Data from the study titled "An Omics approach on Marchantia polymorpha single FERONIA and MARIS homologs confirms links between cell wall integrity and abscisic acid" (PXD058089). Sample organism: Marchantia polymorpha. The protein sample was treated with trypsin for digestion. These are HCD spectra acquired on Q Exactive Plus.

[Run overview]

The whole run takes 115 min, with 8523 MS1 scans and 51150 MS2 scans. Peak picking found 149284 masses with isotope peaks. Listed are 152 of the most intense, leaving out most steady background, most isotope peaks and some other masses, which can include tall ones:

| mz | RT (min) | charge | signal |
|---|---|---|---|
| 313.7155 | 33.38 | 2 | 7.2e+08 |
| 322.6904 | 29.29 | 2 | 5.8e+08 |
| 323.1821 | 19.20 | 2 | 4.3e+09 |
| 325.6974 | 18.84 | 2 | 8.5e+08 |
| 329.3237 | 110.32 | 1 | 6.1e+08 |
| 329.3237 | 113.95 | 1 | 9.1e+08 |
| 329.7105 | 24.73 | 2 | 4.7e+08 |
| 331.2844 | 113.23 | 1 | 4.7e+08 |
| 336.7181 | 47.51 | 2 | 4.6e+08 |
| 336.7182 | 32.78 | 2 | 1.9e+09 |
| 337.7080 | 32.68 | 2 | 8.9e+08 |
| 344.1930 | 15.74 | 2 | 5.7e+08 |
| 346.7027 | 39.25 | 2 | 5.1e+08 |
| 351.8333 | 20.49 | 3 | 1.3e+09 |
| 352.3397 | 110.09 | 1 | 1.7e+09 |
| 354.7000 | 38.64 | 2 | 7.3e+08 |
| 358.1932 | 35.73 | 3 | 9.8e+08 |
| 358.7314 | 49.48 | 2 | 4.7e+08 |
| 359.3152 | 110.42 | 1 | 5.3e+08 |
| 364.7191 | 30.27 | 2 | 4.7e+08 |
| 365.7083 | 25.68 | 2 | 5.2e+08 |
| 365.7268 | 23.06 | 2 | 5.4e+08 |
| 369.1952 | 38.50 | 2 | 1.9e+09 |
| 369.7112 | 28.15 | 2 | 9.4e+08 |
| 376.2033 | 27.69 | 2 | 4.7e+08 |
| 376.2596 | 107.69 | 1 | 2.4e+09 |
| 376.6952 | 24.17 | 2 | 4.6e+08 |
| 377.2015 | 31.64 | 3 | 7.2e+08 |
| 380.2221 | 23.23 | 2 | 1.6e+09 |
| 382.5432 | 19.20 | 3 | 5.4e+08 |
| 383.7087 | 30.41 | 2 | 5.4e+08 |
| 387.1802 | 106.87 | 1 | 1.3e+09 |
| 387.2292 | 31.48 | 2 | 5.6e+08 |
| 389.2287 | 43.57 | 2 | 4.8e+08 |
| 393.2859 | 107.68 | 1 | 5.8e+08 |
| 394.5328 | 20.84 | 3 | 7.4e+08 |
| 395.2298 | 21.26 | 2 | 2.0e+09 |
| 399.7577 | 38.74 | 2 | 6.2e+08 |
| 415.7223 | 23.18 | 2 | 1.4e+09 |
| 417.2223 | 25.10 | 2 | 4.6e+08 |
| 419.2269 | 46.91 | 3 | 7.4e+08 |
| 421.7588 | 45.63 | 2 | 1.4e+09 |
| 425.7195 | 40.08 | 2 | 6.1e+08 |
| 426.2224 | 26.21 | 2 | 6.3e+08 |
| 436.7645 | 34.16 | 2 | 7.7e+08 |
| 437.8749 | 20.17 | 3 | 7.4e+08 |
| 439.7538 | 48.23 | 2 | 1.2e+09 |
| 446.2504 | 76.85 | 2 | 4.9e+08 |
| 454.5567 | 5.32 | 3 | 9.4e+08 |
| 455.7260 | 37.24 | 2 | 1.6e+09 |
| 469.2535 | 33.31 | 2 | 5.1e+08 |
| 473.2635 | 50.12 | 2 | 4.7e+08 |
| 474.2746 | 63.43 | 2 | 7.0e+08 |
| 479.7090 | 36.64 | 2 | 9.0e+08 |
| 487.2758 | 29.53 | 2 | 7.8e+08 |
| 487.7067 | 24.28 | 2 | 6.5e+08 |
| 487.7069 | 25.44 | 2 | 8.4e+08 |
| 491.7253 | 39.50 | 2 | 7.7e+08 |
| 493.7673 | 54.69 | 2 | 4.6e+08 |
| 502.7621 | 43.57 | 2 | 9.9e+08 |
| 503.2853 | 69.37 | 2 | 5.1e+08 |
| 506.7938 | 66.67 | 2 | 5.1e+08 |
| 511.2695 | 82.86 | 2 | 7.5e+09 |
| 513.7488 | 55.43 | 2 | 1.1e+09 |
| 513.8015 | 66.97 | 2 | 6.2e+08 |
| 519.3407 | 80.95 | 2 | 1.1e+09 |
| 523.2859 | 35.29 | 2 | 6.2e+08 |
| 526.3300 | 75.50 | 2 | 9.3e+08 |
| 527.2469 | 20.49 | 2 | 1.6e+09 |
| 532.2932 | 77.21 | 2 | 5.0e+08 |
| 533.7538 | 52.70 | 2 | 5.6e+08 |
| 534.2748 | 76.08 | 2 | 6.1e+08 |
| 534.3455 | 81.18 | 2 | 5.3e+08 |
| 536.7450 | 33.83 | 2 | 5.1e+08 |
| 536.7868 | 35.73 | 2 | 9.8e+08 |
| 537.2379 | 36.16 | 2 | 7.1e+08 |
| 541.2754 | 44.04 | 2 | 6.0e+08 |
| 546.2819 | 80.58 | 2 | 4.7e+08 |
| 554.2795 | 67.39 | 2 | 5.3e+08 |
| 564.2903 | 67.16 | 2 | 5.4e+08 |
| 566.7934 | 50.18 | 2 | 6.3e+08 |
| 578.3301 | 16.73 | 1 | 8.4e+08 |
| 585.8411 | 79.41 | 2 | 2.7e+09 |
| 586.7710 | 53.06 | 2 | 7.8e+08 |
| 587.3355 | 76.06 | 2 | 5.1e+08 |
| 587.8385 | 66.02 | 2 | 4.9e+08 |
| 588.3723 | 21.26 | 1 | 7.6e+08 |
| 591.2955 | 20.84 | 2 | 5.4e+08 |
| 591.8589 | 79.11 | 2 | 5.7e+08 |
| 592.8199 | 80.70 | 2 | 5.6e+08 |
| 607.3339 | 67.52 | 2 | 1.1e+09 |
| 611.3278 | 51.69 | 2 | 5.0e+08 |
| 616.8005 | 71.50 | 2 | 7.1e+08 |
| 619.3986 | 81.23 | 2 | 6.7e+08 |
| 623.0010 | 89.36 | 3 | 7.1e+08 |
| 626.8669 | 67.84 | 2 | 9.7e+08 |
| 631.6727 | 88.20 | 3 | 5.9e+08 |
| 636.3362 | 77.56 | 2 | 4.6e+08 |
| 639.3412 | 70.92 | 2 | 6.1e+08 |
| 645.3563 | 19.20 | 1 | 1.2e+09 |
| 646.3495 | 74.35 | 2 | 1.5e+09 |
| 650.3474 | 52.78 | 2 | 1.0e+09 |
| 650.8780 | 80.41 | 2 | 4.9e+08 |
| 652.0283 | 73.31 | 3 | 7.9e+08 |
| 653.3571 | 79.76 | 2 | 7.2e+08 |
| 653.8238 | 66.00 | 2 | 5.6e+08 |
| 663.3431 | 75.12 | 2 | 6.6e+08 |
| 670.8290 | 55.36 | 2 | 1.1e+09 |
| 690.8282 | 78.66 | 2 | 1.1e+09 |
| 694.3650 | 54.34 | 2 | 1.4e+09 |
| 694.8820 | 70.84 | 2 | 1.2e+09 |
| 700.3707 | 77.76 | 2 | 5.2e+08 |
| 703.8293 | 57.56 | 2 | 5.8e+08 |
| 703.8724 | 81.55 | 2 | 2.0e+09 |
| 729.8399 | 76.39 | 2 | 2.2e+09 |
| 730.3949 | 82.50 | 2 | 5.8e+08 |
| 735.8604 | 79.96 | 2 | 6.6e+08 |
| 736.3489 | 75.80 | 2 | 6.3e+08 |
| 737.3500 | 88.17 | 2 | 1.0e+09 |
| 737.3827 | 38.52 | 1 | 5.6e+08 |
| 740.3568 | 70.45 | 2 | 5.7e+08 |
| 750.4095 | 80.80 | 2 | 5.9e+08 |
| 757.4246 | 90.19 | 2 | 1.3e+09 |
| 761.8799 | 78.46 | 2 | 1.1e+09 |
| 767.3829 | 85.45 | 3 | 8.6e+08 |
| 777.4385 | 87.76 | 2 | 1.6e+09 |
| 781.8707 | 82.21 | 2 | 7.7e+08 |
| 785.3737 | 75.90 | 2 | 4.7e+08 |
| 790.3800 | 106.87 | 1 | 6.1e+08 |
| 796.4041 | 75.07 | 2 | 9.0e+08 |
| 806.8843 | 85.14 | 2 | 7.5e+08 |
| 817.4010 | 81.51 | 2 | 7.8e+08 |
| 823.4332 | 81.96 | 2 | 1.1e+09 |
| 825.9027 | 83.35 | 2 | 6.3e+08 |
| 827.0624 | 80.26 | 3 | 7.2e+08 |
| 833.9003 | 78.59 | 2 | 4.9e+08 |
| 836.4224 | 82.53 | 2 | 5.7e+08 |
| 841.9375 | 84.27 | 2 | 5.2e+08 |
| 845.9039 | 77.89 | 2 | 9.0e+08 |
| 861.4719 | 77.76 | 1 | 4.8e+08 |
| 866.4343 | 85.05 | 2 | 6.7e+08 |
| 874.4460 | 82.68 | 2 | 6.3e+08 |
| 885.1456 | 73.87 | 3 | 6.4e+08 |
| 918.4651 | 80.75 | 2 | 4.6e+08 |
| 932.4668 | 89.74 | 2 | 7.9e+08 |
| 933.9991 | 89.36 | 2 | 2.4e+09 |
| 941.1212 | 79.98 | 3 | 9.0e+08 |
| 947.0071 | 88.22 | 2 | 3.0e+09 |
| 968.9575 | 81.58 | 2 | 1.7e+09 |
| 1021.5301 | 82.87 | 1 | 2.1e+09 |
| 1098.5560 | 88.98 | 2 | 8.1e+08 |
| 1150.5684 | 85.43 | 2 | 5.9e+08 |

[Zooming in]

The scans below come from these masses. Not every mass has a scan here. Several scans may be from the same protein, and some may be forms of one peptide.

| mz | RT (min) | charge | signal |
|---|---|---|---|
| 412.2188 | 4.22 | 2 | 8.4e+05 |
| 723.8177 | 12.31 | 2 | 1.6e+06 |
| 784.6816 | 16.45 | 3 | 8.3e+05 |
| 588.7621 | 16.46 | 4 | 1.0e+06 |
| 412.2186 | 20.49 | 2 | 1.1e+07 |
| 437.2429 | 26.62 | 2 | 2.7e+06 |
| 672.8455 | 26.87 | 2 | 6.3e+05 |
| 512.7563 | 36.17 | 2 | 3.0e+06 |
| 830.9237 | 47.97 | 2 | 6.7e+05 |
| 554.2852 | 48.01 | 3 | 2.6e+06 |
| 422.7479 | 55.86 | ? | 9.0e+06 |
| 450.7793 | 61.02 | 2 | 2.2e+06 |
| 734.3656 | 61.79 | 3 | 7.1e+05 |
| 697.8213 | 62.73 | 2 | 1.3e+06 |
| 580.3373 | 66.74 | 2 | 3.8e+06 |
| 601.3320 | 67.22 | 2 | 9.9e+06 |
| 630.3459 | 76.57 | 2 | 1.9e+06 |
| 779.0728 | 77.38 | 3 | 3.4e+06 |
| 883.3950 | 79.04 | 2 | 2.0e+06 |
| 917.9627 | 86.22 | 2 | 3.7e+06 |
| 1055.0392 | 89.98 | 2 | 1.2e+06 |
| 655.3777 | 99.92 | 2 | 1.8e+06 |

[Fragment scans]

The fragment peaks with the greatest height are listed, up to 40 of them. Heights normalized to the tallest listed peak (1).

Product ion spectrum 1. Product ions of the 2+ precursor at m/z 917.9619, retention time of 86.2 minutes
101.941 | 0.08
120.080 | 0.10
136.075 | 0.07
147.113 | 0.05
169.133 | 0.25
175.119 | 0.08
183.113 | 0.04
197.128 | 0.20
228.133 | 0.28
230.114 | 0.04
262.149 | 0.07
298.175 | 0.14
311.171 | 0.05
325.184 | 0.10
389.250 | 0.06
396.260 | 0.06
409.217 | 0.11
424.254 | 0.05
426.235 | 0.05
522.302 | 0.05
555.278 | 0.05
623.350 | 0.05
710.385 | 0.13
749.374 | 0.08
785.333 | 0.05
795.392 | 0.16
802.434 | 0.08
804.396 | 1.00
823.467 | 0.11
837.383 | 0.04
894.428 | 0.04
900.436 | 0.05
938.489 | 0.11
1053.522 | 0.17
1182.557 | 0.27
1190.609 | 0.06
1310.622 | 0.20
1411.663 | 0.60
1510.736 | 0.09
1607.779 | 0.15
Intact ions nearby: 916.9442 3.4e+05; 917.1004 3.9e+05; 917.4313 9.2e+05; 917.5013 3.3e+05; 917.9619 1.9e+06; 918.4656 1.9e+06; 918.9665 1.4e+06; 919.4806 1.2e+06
Fragment assignments:
m/z 804.396: y14++
m/z 1411.663: y12
m/z 228.133: b2
m/z 1182.557: y10
m/z 169.133: internal PV-CO
m/z 1310.622: y11
m/z 197.128: internal PV
m/z 1053.522: y9
m/z 795.392: y14-H2O++
m/z 1607.779: y14
m/z 298.175: internal PVT
m/z 710.385: y6
m/z 938.489: y8
m/z 409.217: y3
m/z 823.467: y7
m/z 325.184: b3
m/z 120.080: immonium F
m/z 1510.736: y13
m/z 175.119: y1
m/z 262.149: y2
m/z 396.260: a4
m/z 623.350: y5
m/z 426.235: internal PVTQ
m/z 424.254: b4
m/z 311.171: internal NPV
m/z 522.302: y4
m/z 555.278: internal PVTQE
m/z 230.114: internal TQ
Assignment: LNPVTQEDDLSTLFSR
ID confidence: 0.99
Source protein: peptidylprolyl isomerase (Mp_5g22800, A0AAF6BL90)

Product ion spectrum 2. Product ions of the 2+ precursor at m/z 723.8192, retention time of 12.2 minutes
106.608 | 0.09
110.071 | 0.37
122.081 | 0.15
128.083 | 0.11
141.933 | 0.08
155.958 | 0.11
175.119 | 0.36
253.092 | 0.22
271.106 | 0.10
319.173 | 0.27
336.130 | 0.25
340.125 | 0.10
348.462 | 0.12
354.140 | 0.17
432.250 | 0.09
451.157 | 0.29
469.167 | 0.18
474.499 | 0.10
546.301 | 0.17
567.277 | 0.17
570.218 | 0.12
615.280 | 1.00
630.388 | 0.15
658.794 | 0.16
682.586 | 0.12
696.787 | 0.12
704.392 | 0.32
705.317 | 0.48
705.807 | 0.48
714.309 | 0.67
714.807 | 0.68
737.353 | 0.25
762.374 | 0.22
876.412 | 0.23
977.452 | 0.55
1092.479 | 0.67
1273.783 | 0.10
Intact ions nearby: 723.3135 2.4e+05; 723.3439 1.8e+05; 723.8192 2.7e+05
Fragment assignments:
m/z 615.280: y11++
m/z 714.807: parent-NH3++
m/z 1092.479: y10
m/z 714.309: parent-H2O++
m/z 977.452: y9
m/z 110.071: immonium H
m/z 175.119: y1
m/z 451.157: b4-H2O
m/z 319.173: y3
m/z 336.130: b3-H2O
m/z 876.412: y8
m/z 762.374: y7
m/z 253.092: internal HD
m/z 469.167: b4
m/z 354.140: b3
m/z 546.301: y5
m/z 658.794: y12++
m/z 570.218: b5
m/z 340.125: internal SHD
m/z 432.250: y4
Assignment: ESHDTNSENLSGR isolated at M+1
ID confidence: 0.99
Source protein: ATP-dependent (S)-NAD(P)H-hydrate dehydratase (AXG93_3296s1040, A0A176WLT7)

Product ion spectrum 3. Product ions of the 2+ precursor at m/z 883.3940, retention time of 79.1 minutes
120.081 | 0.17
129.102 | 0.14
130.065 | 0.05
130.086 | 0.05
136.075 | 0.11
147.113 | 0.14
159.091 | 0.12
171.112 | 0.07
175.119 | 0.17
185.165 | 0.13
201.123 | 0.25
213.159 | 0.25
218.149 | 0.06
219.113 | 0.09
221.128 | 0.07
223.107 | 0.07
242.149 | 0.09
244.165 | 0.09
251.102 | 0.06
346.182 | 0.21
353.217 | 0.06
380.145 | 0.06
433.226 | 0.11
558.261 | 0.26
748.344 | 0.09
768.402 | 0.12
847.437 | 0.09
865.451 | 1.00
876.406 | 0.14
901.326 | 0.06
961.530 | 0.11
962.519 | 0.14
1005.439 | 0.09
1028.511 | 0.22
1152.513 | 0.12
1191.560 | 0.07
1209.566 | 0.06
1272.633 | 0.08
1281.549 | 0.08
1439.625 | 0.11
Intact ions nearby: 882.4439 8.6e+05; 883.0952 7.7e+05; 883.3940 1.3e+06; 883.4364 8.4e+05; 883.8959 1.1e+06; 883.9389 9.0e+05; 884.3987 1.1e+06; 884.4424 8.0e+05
Fragment assignments:
m/z 865.451: y8
m/z 558.261: y5
m/z 1028.511: y9
m/z 346.182: y3
m/z 175.119: y1
m/z 159.091: immonium W
m/z 768.402: y7
m/z 136.075: immonium Y
m/z 433.226: y8++
m/z 901.326: b7
Assignment: WGESDYYPPLPN[Deamidated]GNR
ID confidence: 0.98
Source protein: UDP-N-acetylmuramoyl-L-alanyl-D-glutamate--2,6-diaminopimelate ligase MurE homolog, chloroplastic (AXG93_2752s2290, A0A176VV95)

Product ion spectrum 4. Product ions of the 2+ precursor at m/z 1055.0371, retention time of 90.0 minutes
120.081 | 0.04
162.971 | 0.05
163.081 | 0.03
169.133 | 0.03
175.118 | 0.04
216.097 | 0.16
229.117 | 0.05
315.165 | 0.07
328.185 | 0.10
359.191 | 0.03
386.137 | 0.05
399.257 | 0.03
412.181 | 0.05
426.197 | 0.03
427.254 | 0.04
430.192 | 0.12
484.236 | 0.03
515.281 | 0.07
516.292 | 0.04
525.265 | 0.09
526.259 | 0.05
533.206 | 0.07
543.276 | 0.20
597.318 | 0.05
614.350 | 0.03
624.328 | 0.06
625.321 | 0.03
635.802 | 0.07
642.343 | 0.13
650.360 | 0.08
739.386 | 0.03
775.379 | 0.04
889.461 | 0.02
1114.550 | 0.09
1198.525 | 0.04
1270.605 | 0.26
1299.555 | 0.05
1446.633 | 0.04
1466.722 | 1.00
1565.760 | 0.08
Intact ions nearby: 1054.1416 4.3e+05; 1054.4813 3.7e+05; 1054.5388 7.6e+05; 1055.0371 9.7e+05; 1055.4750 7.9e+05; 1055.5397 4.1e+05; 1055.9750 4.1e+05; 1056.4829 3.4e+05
Fragment assignments:
m/z 1466.722: y14
m/z 1270.605: y12
m/z 543.276: b5
m/z 216.097: b2
m/z 642.343: b6
m/z 430.192: b4
m/z 328.185: internal VDL
m/z 525.265: b5-H2O
m/z 650.360: y6
m/z 635.802: y12++
m/z 515.281: a5
m/z 315.165: b3
m/z 624.328: b6-H2O
m/z 229.117: internal DL
m/z 412.181: b4-H2O
m/z 427.254: internal VDLV
m/z 175.118: y1
m/z 120.081: immonium F
m/z 614.350: a6
m/z 625.321: b6-NH3
Assignment: SQVDLVPVPSFSSDGFAVTR isolated at M+1
ID confidence: 0.90
Source protein: Aminotransferase class I/classII large domain-containing protein (AXG93_3410s1020, A0A176W4Y2)

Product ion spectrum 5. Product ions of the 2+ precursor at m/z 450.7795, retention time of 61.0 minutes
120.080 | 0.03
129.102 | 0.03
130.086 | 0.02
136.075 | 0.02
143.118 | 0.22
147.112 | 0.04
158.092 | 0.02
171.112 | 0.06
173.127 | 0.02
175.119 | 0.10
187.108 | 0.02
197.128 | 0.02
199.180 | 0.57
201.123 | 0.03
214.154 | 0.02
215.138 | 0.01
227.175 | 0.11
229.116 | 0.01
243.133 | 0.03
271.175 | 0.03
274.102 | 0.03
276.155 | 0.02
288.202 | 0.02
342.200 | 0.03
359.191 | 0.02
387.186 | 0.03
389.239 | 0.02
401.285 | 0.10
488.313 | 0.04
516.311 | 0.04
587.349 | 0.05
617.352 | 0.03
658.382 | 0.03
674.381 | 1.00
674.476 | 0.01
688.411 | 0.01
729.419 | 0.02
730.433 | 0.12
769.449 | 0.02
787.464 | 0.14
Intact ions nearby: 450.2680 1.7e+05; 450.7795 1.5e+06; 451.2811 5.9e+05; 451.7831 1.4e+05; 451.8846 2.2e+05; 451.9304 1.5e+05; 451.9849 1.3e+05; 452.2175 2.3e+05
Fragment assignments:
m/z 674.381: y6
m/z 199.180: a2
m/z 787.464: y7
m/z 227.175: b2
m/z 401.285: y3
m/z 175.119: y1
m/z 587.349: y5
m/z 516.311: y4
m/z 201.123: internal IS
m/z 342.200: internal DII
m/z 387.186: internal ISAD
m/z 271.175: y2-NH3
m/z 274.102: internal SAD
m/z 288.202: y2
m/z 173.127: internal IS-CO
m/z 769.449: y7-H2O
m/z 158.092: y1-NH3
m/z 229.116: internal DI
Assignment: IISADIIR
ID confidence: 0.99
Source protein: peptidylprolyl isomerase (Mp_5g22800, A0AAF6BL90)

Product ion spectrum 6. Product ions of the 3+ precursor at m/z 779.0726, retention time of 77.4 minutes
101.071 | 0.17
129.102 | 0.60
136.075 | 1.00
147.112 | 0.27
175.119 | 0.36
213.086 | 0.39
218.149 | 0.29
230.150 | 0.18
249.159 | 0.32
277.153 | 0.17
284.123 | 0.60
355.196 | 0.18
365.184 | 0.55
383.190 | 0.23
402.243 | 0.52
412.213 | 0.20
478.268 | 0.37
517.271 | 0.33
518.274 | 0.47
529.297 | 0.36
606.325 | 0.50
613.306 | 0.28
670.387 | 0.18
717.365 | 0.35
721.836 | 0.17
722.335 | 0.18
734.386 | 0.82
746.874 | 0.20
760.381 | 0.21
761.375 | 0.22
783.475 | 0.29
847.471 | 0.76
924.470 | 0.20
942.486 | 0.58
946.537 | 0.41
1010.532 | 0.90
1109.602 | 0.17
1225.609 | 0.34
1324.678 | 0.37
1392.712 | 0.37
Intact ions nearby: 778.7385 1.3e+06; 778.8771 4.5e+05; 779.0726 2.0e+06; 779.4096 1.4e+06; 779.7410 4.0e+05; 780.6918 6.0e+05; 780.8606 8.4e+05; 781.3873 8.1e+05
Fragment assignments:
m/z 136.075: immonium Y
m/z 1010.532: y8
m/z 734.386: y6
m/z 847.471: y7
m/z 129.102: y1-H2O
m/z 284.123: internal DAP
m/z 942.486: b9
m/z 365.184: y3
m/z 606.325: y5
m/z 946.537: y8-CH4SO
m/z 213.086: internal PD
m/z 1324.678: b13
m/z 1392.712: y12
m/z 478.268: y4
m/z 529.297: b5
m/z 717.365: y6-NH3
m/z 1225.609: b12
m/z 249.159: internal YL-CO
m/z 218.149: y2
m/z 783.475: y7-CH4SO
m/z 613.306: b12++
m/z 147.112: y1
m/z 383.190: internal PDAV
m/z 924.470: b9-H2O
m/z 412.213: b8-H2O++
m/z 230.150: b2
m/z 670.387: y6-CH4SO
m/z 1109.602: y9
m/z 277.153: internal YL
m/z 101.071: immonium Q
Assignment: TKLDAPNTTPDAVYLQQLM[Oxidation]AK isolated at M+1
ID confidence: 0.99
Source protein: UDP-N-acetylmuramoyl-L-alanyl-D-glutamate--2,6-diaminopimelate ligase MurE homolog, chloroplastic (AXG93_2752s2290, A0A176VV95)

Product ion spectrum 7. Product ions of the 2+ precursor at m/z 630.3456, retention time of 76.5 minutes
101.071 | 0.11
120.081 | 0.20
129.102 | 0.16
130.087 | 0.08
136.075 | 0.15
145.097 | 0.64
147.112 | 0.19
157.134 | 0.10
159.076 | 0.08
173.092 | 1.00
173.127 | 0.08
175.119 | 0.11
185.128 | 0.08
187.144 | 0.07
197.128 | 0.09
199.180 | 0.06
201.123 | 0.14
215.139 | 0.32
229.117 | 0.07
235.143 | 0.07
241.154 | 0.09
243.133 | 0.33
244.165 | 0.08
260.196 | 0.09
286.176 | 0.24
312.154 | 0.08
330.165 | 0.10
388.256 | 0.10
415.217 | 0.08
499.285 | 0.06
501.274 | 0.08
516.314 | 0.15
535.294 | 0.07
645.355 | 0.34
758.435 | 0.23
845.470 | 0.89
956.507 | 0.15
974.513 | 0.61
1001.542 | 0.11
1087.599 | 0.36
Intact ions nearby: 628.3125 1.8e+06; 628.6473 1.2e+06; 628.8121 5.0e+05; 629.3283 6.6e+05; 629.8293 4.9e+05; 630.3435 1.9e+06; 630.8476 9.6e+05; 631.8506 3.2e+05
Fragment assignments:
m/z 173.092: b2
m/z 845.470: y7
m/z 145.097: a2
m/z 974.513: y8
m/z 1087.599: y9
m/z 645.355: y5
m/z 243.133: internal LE
m/z 215.139: internal LE-CO
m/z 286.176: b3
m/z 758.435: y6
m/z 147.112: y1
m/z 129.102: y1-H2O
m/z 516.314: y4
m/z 956.507: y8-H2O
m/z 201.123: internal SI
m/z 101.071: immonium Q
m/z 388.256: y3
m/z 157.134: internal AL-CO
m/z 330.165: internal LES
m/z 260.196: y2
m/z 312.154: internal LES-H2O
m/z 130.087: y1-NH3
m/z 415.217: b4
m/z 173.127: internal SI-CO
m/z 185.128: internal AL
m/z 535.294: y9-H2O++
m/z 499.285: y4-NH3
Assignment: TALESIEQQLK
ID confidence: 0.99
Source protein: RING-type E3 ubiquitin transferase (AXG93_2318s1000, A0A176VN66)

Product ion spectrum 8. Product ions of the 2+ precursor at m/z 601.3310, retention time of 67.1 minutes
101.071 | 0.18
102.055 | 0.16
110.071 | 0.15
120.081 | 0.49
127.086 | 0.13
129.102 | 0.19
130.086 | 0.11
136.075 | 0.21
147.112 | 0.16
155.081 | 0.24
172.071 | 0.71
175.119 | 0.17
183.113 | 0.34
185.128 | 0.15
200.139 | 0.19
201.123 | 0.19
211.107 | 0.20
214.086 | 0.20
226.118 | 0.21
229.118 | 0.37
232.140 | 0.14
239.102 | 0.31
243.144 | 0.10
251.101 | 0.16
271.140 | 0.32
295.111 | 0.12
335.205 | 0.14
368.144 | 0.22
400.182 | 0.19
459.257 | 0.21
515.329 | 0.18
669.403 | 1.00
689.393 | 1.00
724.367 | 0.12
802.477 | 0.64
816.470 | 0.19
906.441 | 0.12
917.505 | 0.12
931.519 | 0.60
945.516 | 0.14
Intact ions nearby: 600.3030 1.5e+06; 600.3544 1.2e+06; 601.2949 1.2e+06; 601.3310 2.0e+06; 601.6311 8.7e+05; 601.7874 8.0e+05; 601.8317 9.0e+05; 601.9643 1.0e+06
Fragment assignments:
m/z 689.393: y7
m/z 172.071: b2
m/z 802.477: y8
m/z 931.519: y9
m/z 271.140: b3
m/z 400.182: b4
m/z 515.329: y5
m/z 175.119: y1
m/z 102.055: immonium E
m/z 232.140: y2
m/z 243.144: a3
Assignment: GNVEISSGLLGR
ID confidence: 0.99
Source protein: UDP-N-acetylmuramoyl-L-alanyl-D-glutamate--2,6-diaminopimelate ligase MurE homolog, chloroplastic (AXG93_2752s2290, A0A176VV95)

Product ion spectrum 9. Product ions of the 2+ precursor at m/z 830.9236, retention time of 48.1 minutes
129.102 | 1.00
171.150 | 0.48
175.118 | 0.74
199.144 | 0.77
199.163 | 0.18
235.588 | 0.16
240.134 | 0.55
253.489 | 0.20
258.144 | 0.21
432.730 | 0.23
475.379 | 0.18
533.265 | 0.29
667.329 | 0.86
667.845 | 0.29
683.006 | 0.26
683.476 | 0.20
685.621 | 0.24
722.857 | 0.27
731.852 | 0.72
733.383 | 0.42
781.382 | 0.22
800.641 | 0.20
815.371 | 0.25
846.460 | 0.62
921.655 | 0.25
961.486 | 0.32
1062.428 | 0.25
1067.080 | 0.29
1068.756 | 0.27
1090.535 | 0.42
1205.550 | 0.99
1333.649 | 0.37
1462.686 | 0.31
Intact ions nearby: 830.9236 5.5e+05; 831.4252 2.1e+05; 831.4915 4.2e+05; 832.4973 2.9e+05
Fragment assignments:
m/z 1205.550: y11
m/z 667.329: y12++
m/z 199.144: b2
m/z 175.118: y1
m/z 731.852: y13++
m/z 846.460: y8
m/z 240.134: internal EK-H2O
m/z 171.150: a2
m/z 1090.535: y10
m/z 733.383: y7
m/z 1333.649: y12
m/z 961.486: y9
m/z 1462.686: y13
m/z 533.265: y5
m/z 722.857: y13-H2O++
m/z 815.371: b7
m/z 781.382: y14++
m/z 258.144: internal EK
Assignment: VVEKDEDLSLAATDR
ID confidence: 0.99
Source protein: peptidylprolyl isomerase (Mp_5g22800, A0AAF6BL90)

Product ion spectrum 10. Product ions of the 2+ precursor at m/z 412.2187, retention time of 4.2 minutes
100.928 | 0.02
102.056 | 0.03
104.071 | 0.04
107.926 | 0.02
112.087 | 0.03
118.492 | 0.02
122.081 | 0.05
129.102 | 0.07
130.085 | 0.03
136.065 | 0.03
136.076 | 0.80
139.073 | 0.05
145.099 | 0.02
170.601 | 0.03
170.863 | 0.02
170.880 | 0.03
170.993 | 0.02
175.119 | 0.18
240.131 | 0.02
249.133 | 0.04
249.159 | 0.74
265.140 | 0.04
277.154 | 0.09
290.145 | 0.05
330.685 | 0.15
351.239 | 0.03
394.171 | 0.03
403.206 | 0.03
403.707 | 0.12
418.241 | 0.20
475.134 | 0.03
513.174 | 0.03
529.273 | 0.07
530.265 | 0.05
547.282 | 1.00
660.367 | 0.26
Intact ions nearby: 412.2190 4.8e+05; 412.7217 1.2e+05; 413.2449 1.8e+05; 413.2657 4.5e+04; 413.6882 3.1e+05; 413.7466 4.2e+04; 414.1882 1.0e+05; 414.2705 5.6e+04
Fragment assignments:
m/z 547.282: y5
m/z 136.076: immonium Y
m/z 249.159: a2
m/z 175.119: y1
m/z 403.707: parent-NH3++
m/z 277.154: b2
m/z 529.273: y5-H2O
m/z 290.145: y2
m/z 530.265: y5-NH3
m/z 265.140: y5-H2O++
m/z 112.087: immonium R-NH3
m/z 403.206: parent-H2O++
Assignment: LYLGSDR
ID confidence: 0.35
Source protein: Uncharacterized protein (AXG93_2175s1770, A0A176W793), if the peptide is right

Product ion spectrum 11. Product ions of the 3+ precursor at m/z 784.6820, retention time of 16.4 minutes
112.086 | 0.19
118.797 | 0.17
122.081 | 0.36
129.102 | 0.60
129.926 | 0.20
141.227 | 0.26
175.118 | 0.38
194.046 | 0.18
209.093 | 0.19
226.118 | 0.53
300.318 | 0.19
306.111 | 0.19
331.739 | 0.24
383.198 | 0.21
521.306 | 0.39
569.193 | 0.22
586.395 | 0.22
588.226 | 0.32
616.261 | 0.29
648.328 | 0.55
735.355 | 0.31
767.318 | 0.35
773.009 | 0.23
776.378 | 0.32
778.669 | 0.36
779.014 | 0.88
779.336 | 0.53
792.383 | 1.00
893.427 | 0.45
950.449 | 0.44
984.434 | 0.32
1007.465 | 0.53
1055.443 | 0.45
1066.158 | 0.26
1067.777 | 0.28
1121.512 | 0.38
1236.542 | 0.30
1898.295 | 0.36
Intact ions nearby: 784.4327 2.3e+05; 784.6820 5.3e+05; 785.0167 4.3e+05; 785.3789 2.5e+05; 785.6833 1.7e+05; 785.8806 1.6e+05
Fragment assignments:
m/z 792.383: y8
m/z 648.328: y6
m/z 1007.465: y11
m/z 226.118: b2-NH3
m/z 1055.443: y22++
m/z 893.427: y9
m/z 950.449: y10
m/z 1121.512: y12
m/z 175.118: y1
m/z 778.669: parent-H2O+++
m/z 588.226: b5
m/z 735.355: y7
m/z 1236.542: y13
m/z 616.261: b12++
m/z 112.086: immonium R-NH3
Assignment: NKDDDKGNASADNGGTGSGSSLER
ID confidence: 0.90
Source protein: Pectinesterase (AXG93_323s1020, A0A176VSH2)

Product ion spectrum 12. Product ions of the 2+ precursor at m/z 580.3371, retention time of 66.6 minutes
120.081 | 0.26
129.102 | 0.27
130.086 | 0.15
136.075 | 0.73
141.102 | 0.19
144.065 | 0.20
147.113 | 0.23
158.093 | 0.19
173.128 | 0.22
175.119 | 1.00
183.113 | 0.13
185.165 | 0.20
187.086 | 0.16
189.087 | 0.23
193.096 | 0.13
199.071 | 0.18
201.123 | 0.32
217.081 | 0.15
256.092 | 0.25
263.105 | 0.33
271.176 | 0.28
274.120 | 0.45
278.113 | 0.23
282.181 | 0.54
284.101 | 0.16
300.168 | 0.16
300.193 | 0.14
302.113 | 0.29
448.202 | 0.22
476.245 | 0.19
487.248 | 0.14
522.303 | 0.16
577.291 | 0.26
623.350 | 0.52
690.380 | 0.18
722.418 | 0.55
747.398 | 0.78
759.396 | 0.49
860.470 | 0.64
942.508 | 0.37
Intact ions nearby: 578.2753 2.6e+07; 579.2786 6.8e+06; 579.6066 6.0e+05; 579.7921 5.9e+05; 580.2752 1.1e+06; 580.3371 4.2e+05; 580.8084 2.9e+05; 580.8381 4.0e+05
Fragment assignments:
m/z 747.398: y8
m/z 860.470: y9
m/z 282.181: b3-H2O
m/z 201.123: b2
m/z 129.102: y1-H2O
m/z 577.291: y6
m/z 147.113: y1
m/z 173.128: a2
m/z 476.245: y5
m/z 690.380: y7
m/z 300.168: y3-H2O
m/z 130.086: y1-NH3
m/z 300.193: b3
m/z 183.113: b2-H2O
Assignment: LSVIGLTGTNGK
ID confidence: 0.99
Source protein: UDP-N-acetylmuramoyl-L-alanyl-D-glutamate--2,6-diaminopimelate ligase MurE homolog, chloroplastic (AXG93_2752s2290, A0A176VV95)

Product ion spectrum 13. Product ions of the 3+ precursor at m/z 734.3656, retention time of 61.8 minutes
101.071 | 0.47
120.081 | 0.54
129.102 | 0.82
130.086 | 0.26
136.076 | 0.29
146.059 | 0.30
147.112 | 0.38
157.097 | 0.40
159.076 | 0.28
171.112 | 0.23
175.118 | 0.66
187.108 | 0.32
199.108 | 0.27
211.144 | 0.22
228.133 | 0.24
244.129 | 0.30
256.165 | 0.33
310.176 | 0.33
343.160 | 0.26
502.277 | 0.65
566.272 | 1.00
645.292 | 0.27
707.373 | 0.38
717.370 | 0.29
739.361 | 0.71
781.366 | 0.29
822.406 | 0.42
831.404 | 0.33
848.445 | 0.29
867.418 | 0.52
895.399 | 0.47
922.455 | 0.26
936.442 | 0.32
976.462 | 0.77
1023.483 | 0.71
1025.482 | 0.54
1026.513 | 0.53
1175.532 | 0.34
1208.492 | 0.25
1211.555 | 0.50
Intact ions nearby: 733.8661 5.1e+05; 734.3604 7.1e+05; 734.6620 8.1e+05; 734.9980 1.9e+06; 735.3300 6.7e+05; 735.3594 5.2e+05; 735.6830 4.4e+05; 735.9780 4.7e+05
Fragment assignments:
m/z 129.102: y1-H2O
m/z 976.462: b9
m/z 739.361: y7
m/z 120.081: immonium F
m/z 1025.482: y11
m/z 867.418: y9
m/z 101.071: immonium Q
m/z 147.112: y1
m/z 310.176: y2
m/z 936.442: b20-H2O++
m/z 244.129: b2
m/z 136.076: immonium Y
m/z 130.086: y1-NH3
Assignment: KDFIAQTGDPTGTGAGGDSIYK isolated at M+2
ID confidence: 0.90
Source protein: peptidylprolyl isomerase (Mp_5g22800, A0AAF6BL90)

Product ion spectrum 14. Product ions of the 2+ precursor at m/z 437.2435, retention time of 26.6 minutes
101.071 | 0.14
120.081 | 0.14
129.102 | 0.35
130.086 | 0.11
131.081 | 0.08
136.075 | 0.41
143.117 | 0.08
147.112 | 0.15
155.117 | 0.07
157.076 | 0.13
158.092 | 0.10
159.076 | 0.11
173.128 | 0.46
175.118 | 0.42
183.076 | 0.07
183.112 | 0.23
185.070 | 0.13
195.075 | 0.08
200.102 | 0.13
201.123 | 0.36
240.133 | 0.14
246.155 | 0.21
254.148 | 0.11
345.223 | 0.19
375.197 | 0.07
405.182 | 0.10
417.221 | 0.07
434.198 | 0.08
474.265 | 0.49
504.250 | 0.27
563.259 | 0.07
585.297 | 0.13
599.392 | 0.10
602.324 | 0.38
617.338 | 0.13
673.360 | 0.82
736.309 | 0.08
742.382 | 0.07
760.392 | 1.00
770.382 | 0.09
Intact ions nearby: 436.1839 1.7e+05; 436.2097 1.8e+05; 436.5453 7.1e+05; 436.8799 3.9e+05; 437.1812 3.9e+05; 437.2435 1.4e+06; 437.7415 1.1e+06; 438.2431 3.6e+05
Fragment assignments:
m/z 760.392: y7
m/z 673.360: y6
m/z 474.265: y4
m/z 173.128: a2
m/z 175.118: y1
m/z 602.324: y5
m/z 201.123: b2
m/z 183.112: b2-H2O
m/z 246.155: y2
m/z 345.223: y3
m/z 101.071: immonium Q
m/z 585.297: y5-NH3
m/z 200.102: internal AQ
m/z 254.148: b3-H2O
m/z 159.076: internal SA
m/z 158.092: y1-NH3
m/z 131.081: internal SA-CO
m/z 742.382: y7-H2O
Assignment: LSAQEVAR
ID confidence: 0.99
Source protein: NADP-dependent oxidoreductase domain-containing protein (MARPO_0028s0033, A0A2R6X9C5)

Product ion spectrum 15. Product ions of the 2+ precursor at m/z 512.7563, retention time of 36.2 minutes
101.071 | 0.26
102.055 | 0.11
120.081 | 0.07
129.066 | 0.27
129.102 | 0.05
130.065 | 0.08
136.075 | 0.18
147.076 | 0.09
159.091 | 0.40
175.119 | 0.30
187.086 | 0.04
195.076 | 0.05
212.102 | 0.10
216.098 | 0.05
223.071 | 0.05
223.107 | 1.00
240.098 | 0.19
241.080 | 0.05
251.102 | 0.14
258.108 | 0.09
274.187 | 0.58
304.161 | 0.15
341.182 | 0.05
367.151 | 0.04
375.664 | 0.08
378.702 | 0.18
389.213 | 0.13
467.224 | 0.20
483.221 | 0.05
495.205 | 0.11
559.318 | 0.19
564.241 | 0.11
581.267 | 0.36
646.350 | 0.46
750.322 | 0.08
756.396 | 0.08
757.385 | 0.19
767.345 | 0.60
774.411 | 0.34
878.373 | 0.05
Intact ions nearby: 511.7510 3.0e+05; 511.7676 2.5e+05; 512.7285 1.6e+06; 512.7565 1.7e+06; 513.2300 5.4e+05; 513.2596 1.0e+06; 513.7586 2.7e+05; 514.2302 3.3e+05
Fragment assignments:
m/z 223.107: a2
m/z 274.187: y2
m/z 646.350: y6
m/z 774.411: y7
m/z 175.119: y1
m/z 101.071: immonium Q
m/z 559.318: y5
m/z 757.385: y7-NH3
m/z 378.702: y7-H2O++
m/z 136.075: immonium Y
m/z 251.102: b2
m/z 389.213: y3
m/z 756.396: y7-H2O
m/z 216.098: internal QS
Assignment: SYQSGIDVR
ID confidence: 0.99
Source protein: peptidylprolyl isomerase (Mp_5g22800, A0AAF6BL90)

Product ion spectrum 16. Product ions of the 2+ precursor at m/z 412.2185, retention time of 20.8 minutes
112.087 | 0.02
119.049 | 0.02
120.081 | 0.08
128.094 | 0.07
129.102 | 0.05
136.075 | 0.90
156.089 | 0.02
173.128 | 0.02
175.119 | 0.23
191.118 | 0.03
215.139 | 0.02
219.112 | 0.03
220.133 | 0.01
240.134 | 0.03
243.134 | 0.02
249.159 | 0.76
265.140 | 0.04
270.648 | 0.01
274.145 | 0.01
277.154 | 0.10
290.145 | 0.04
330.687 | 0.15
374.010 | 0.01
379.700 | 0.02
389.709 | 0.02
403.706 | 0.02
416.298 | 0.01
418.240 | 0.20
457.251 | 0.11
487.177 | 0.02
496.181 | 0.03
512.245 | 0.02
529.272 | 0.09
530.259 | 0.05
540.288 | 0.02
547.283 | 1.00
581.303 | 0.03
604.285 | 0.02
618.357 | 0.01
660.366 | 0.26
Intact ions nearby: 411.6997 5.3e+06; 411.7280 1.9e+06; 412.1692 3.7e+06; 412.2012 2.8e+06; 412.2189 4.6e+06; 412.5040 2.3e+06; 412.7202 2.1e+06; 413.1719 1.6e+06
Fragment assignments:
m/z 547.283: y5
m/z 136.075: immonium Y
m/z 249.159: a2
m/z 175.119: y1
m/z 277.154: b2
m/z 529.272: y5-H2O
m/z 530.259: y5-NH3
m/z 290.145: y2
m/z 265.140: y5-H2O++
m/z 403.706: parent-NH3++
m/z 112.087: immonium R-NH3
m/z 274.145: y5++
Assignment: LYLGSDR
ID confidence: 0.35
Source protein: Uncharacterized protein (AXG93_2175s1770, A0A176W793), if the peptide is right

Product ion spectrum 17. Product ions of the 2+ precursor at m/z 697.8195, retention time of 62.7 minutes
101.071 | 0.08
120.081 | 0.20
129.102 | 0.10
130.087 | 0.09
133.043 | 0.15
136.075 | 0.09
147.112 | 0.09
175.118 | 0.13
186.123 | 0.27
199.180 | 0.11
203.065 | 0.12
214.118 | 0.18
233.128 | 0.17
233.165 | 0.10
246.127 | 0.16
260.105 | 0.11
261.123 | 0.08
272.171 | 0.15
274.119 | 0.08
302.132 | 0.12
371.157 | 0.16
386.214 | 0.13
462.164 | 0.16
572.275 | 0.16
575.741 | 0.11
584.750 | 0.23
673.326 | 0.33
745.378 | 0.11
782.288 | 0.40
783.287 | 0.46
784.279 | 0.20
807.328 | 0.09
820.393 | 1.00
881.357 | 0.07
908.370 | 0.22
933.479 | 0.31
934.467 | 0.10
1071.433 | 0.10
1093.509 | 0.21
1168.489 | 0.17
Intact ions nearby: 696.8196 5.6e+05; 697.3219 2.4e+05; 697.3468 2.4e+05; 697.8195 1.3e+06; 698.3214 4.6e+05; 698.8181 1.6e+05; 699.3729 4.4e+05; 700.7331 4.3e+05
Fragment assignments:
m/z 820.393: y7
m/z 673.326: y6
m/z 933.479: y8
m/z 1093.509: y9
m/z 120.081: immonium F
m/z 246.127: internal C[Carbamidomethyl]I-CO
m/z 572.275: y5
m/z 462.164: b4
m/z 272.171: y2
m/z 133.043: immonium C(cam)
m/z 386.214: y3
m/z 175.118: y1
m/z 203.065: b2
m/z 302.132: b3
m/z 260.105: internal VC[Carbamidomethyl]
m/z 274.119: internal C[Carbamidomethyl]I
Assignment: SDVC[Carbamidomethyl]IFTADNPR
ID confidence: 0.99
Source protein: UDP-N-acetylmuramoyl-L-alanyl-D-glutamate--2,6-diaminopimelate ligase MurE homolog, chloroplastic (AXG93_2752s2290, A0A176VV95)

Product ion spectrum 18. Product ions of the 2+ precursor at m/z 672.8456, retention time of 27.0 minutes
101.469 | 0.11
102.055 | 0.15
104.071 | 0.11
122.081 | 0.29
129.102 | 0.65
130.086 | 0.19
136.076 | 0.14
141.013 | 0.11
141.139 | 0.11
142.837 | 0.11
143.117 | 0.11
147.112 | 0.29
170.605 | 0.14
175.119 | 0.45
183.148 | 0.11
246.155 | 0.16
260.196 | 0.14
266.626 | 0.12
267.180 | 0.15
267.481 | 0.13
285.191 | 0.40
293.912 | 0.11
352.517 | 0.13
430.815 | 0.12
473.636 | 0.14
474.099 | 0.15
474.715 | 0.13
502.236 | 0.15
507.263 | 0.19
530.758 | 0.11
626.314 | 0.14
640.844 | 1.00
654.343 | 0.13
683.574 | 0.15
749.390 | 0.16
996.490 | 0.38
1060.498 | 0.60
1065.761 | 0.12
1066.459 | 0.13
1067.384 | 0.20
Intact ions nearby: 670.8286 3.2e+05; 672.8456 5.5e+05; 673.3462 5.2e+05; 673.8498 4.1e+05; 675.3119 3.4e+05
Fragment assignments:
m/z 640.844: parent-CH4SO++
m/z 129.102: y1-H2O
m/z 1060.498: y9
m/z 285.191: b3
m/z 147.112: y1
m/z 130.086: y1-NH3
m/z 102.055: immonium E
m/z 267.180: b3-H2O
m/z 260.196: y2
m/z 626.314: b6
m/z 530.758: y9++
Assignment: KGVPEDM[Oxidation]PSQLK
ID confidence: 0.80
Source protein: ATP-dependent (S)-NAD(P)H-hydrate dehydratase (AXG93_3296s1040, A0A176WLT7), if the peptide is right

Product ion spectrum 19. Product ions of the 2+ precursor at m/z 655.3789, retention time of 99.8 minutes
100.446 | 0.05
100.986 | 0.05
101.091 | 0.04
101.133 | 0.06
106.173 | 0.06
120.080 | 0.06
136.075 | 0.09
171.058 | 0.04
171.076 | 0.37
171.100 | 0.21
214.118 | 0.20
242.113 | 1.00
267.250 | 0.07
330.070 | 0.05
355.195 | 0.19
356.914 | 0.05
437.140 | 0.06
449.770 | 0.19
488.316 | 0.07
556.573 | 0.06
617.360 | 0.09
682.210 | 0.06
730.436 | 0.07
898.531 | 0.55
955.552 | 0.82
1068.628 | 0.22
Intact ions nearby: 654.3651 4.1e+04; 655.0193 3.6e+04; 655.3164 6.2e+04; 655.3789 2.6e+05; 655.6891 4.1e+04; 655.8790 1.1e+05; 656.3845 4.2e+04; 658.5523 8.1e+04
Fragment assignments:
m/z 242.113: b3
m/z 955.552: y9
m/z 898.531: y8
m/z 171.076: b2
m/z 1068.628: y10
m/z 214.118: a3
m/z 355.195: b4
m/z 449.770: y8++
m/z 617.360: y5
m/z 488.316: y4
m/z 730.436: y6
Assignment: [Acetyl]-AGALGPALESLLR
ID confidence: 0.99
Source protein: NADP-dependent oxidoreductase domain-containing protein (MARPO_0028s0033, A0A2R6X9C5)

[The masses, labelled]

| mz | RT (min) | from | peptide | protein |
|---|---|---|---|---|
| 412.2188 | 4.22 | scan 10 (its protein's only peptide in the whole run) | LYLGSDR (only a guess) | Uncharacterized protein (A0A176W793), if the peptide is right (rests on one peptide) |
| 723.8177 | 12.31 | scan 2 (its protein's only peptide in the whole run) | ESHDTNSENLSGR isolated at M+1 | ATP-dependent (S)-NAD(P)H-hydrate dehydratase (A0A176WLT7) (rests on one peptide) |
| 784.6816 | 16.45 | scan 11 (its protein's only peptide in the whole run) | NKDDDKGNASADNGGTGSGSSLER | Pectinesterase (A0A176VSH2) (rests on one peptide) |
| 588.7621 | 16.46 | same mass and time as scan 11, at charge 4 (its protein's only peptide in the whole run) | NKDDDKGNASADNGGTGSGSSLER | Pectinesterase (A0A176VSH2) (rests on one peptide) |
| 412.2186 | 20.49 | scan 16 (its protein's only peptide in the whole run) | LYLGSDR (only a guess) | Uncharacterized protein (A0A176W793), if the peptide is right (rests on one peptide) |
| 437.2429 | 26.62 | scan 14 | LSAQEVAR | NADP-dependent oxidoreductase domain-containing protein (A0A2R6X9C5) |
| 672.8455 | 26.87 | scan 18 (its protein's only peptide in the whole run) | KGVPEDM[Oxidation]PSQLK (uncertain) | ATP-dependent (S)-NAD(P)H-hydrate dehydratase (A0A176WLT7), if the peptide is right (rests on one peptide) |
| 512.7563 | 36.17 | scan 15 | SYQSGIDVR | peptidylprolyl isomerase (A0AAF6BL90) |
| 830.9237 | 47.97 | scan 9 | VVEKDEDLSLAATDR | peptidylprolyl isomerase (A0AAF6BL90) |
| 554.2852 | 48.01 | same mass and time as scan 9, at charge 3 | VVEKDEDLSLAATDR | peptidylprolyl isomerase (A0AAF6BL90) |
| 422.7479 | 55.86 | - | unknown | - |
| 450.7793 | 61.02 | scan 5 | IISADIIR | peptidylprolyl isomerase (A0AAF6BL90) |
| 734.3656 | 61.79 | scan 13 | KDFIAQTGDPTGTGAGGDSIYK isolated at M+2 | peptidylprolyl isomerase (A0AAF6BL90) |
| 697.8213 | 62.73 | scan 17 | SDVC[Carbamidomethyl]IFTADNPR | UDP-N-acetylmuramoyl-L-alanyl-D-glutamate--2,6-diaminopimelate ligase MurE homolog, chloroplastic (A0A176VV95) |
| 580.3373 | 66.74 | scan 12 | LSVIGLTGTNGK | UDP-N-acetylmuramoyl-L-alanyl-D-glutamate--2,6-diaminopimelate ligase MurE homolog, chloroplastic (A0A176VV95) |
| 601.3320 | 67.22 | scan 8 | GNVEISSGLLGR | UDP-N-acetylmuramoyl-L-alanyl-D-glutamate--2,6-diaminopimelate ligase MurE homolog, chloroplastic (A0A176VV95) |
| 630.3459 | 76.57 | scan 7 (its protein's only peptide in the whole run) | TALESIEQQLK | RING-type E3 ubiquitin transferase (A0A176VN66) (rests on one peptide) |
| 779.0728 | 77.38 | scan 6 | TKLDAPNTTPDAVYLQQLM[Oxidation]AK isolated at M+1 | UDP-N-acetylmuramoyl-L-alanyl-D-glutamate--2,6-diaminopimelate ligase MurE homolog, chloroplastic (A0A176VV95) |
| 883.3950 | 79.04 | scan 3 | WGESDYYPPLPN[Deamidated]GNR | UDP-N-acetylmuramoyl-L-alanyl-D-glutamate--2,6-diaminopimelate ligase MurE homolog, chloroplastic (A0A176VV95) |
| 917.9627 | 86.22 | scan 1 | LNPVTQEDDLSTLFSR | peptidylprolyl isomerase (A0AAF6BL90) |
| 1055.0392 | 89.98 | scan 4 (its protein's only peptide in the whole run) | SQVDLVPVPSFSSDGFAVTR isolated at M+1 | Aminotransferase class I/classII large domain-containing protein (A0A176W4Y2) (rests on one peptide) |
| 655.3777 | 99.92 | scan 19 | [Acetyl]-AGALGPALESLLR | NADP-dependent oxidoreductase domain-containing protein (A0A2R6X9C5) |

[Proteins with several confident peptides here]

- Scans 1, 5, 9, 13 and 15: 5 peptides of peptidylprolyl isomerase (Mp_5g22800, A0AAF6BL90). These scans cover residues 47-68, 249-264, 268-275, 458-466 and 998-1012 of its 1281 residues.
- Scans 3, 6, 8, 12 and 17: 5 peptides of UDP-N-acetylmuramoyl-L-alanyl-D-glutamate--2,6-diaminopimelate ligase MurE homolog, chloroplastic (AXG93_2752s2290, A0A176VV95). These scans cover residues 414-425, 457-477, 601-612, 712-723 and 748-762 of its 898 residues.
- Scans 14 and 19: 2 peptides of NADP-dependent oxidoreductase domain-containing protein (MARPO_0028s0033, A0A2R6X9C5). These scans cover residues 2-14 and 320-327 of its 347 residues.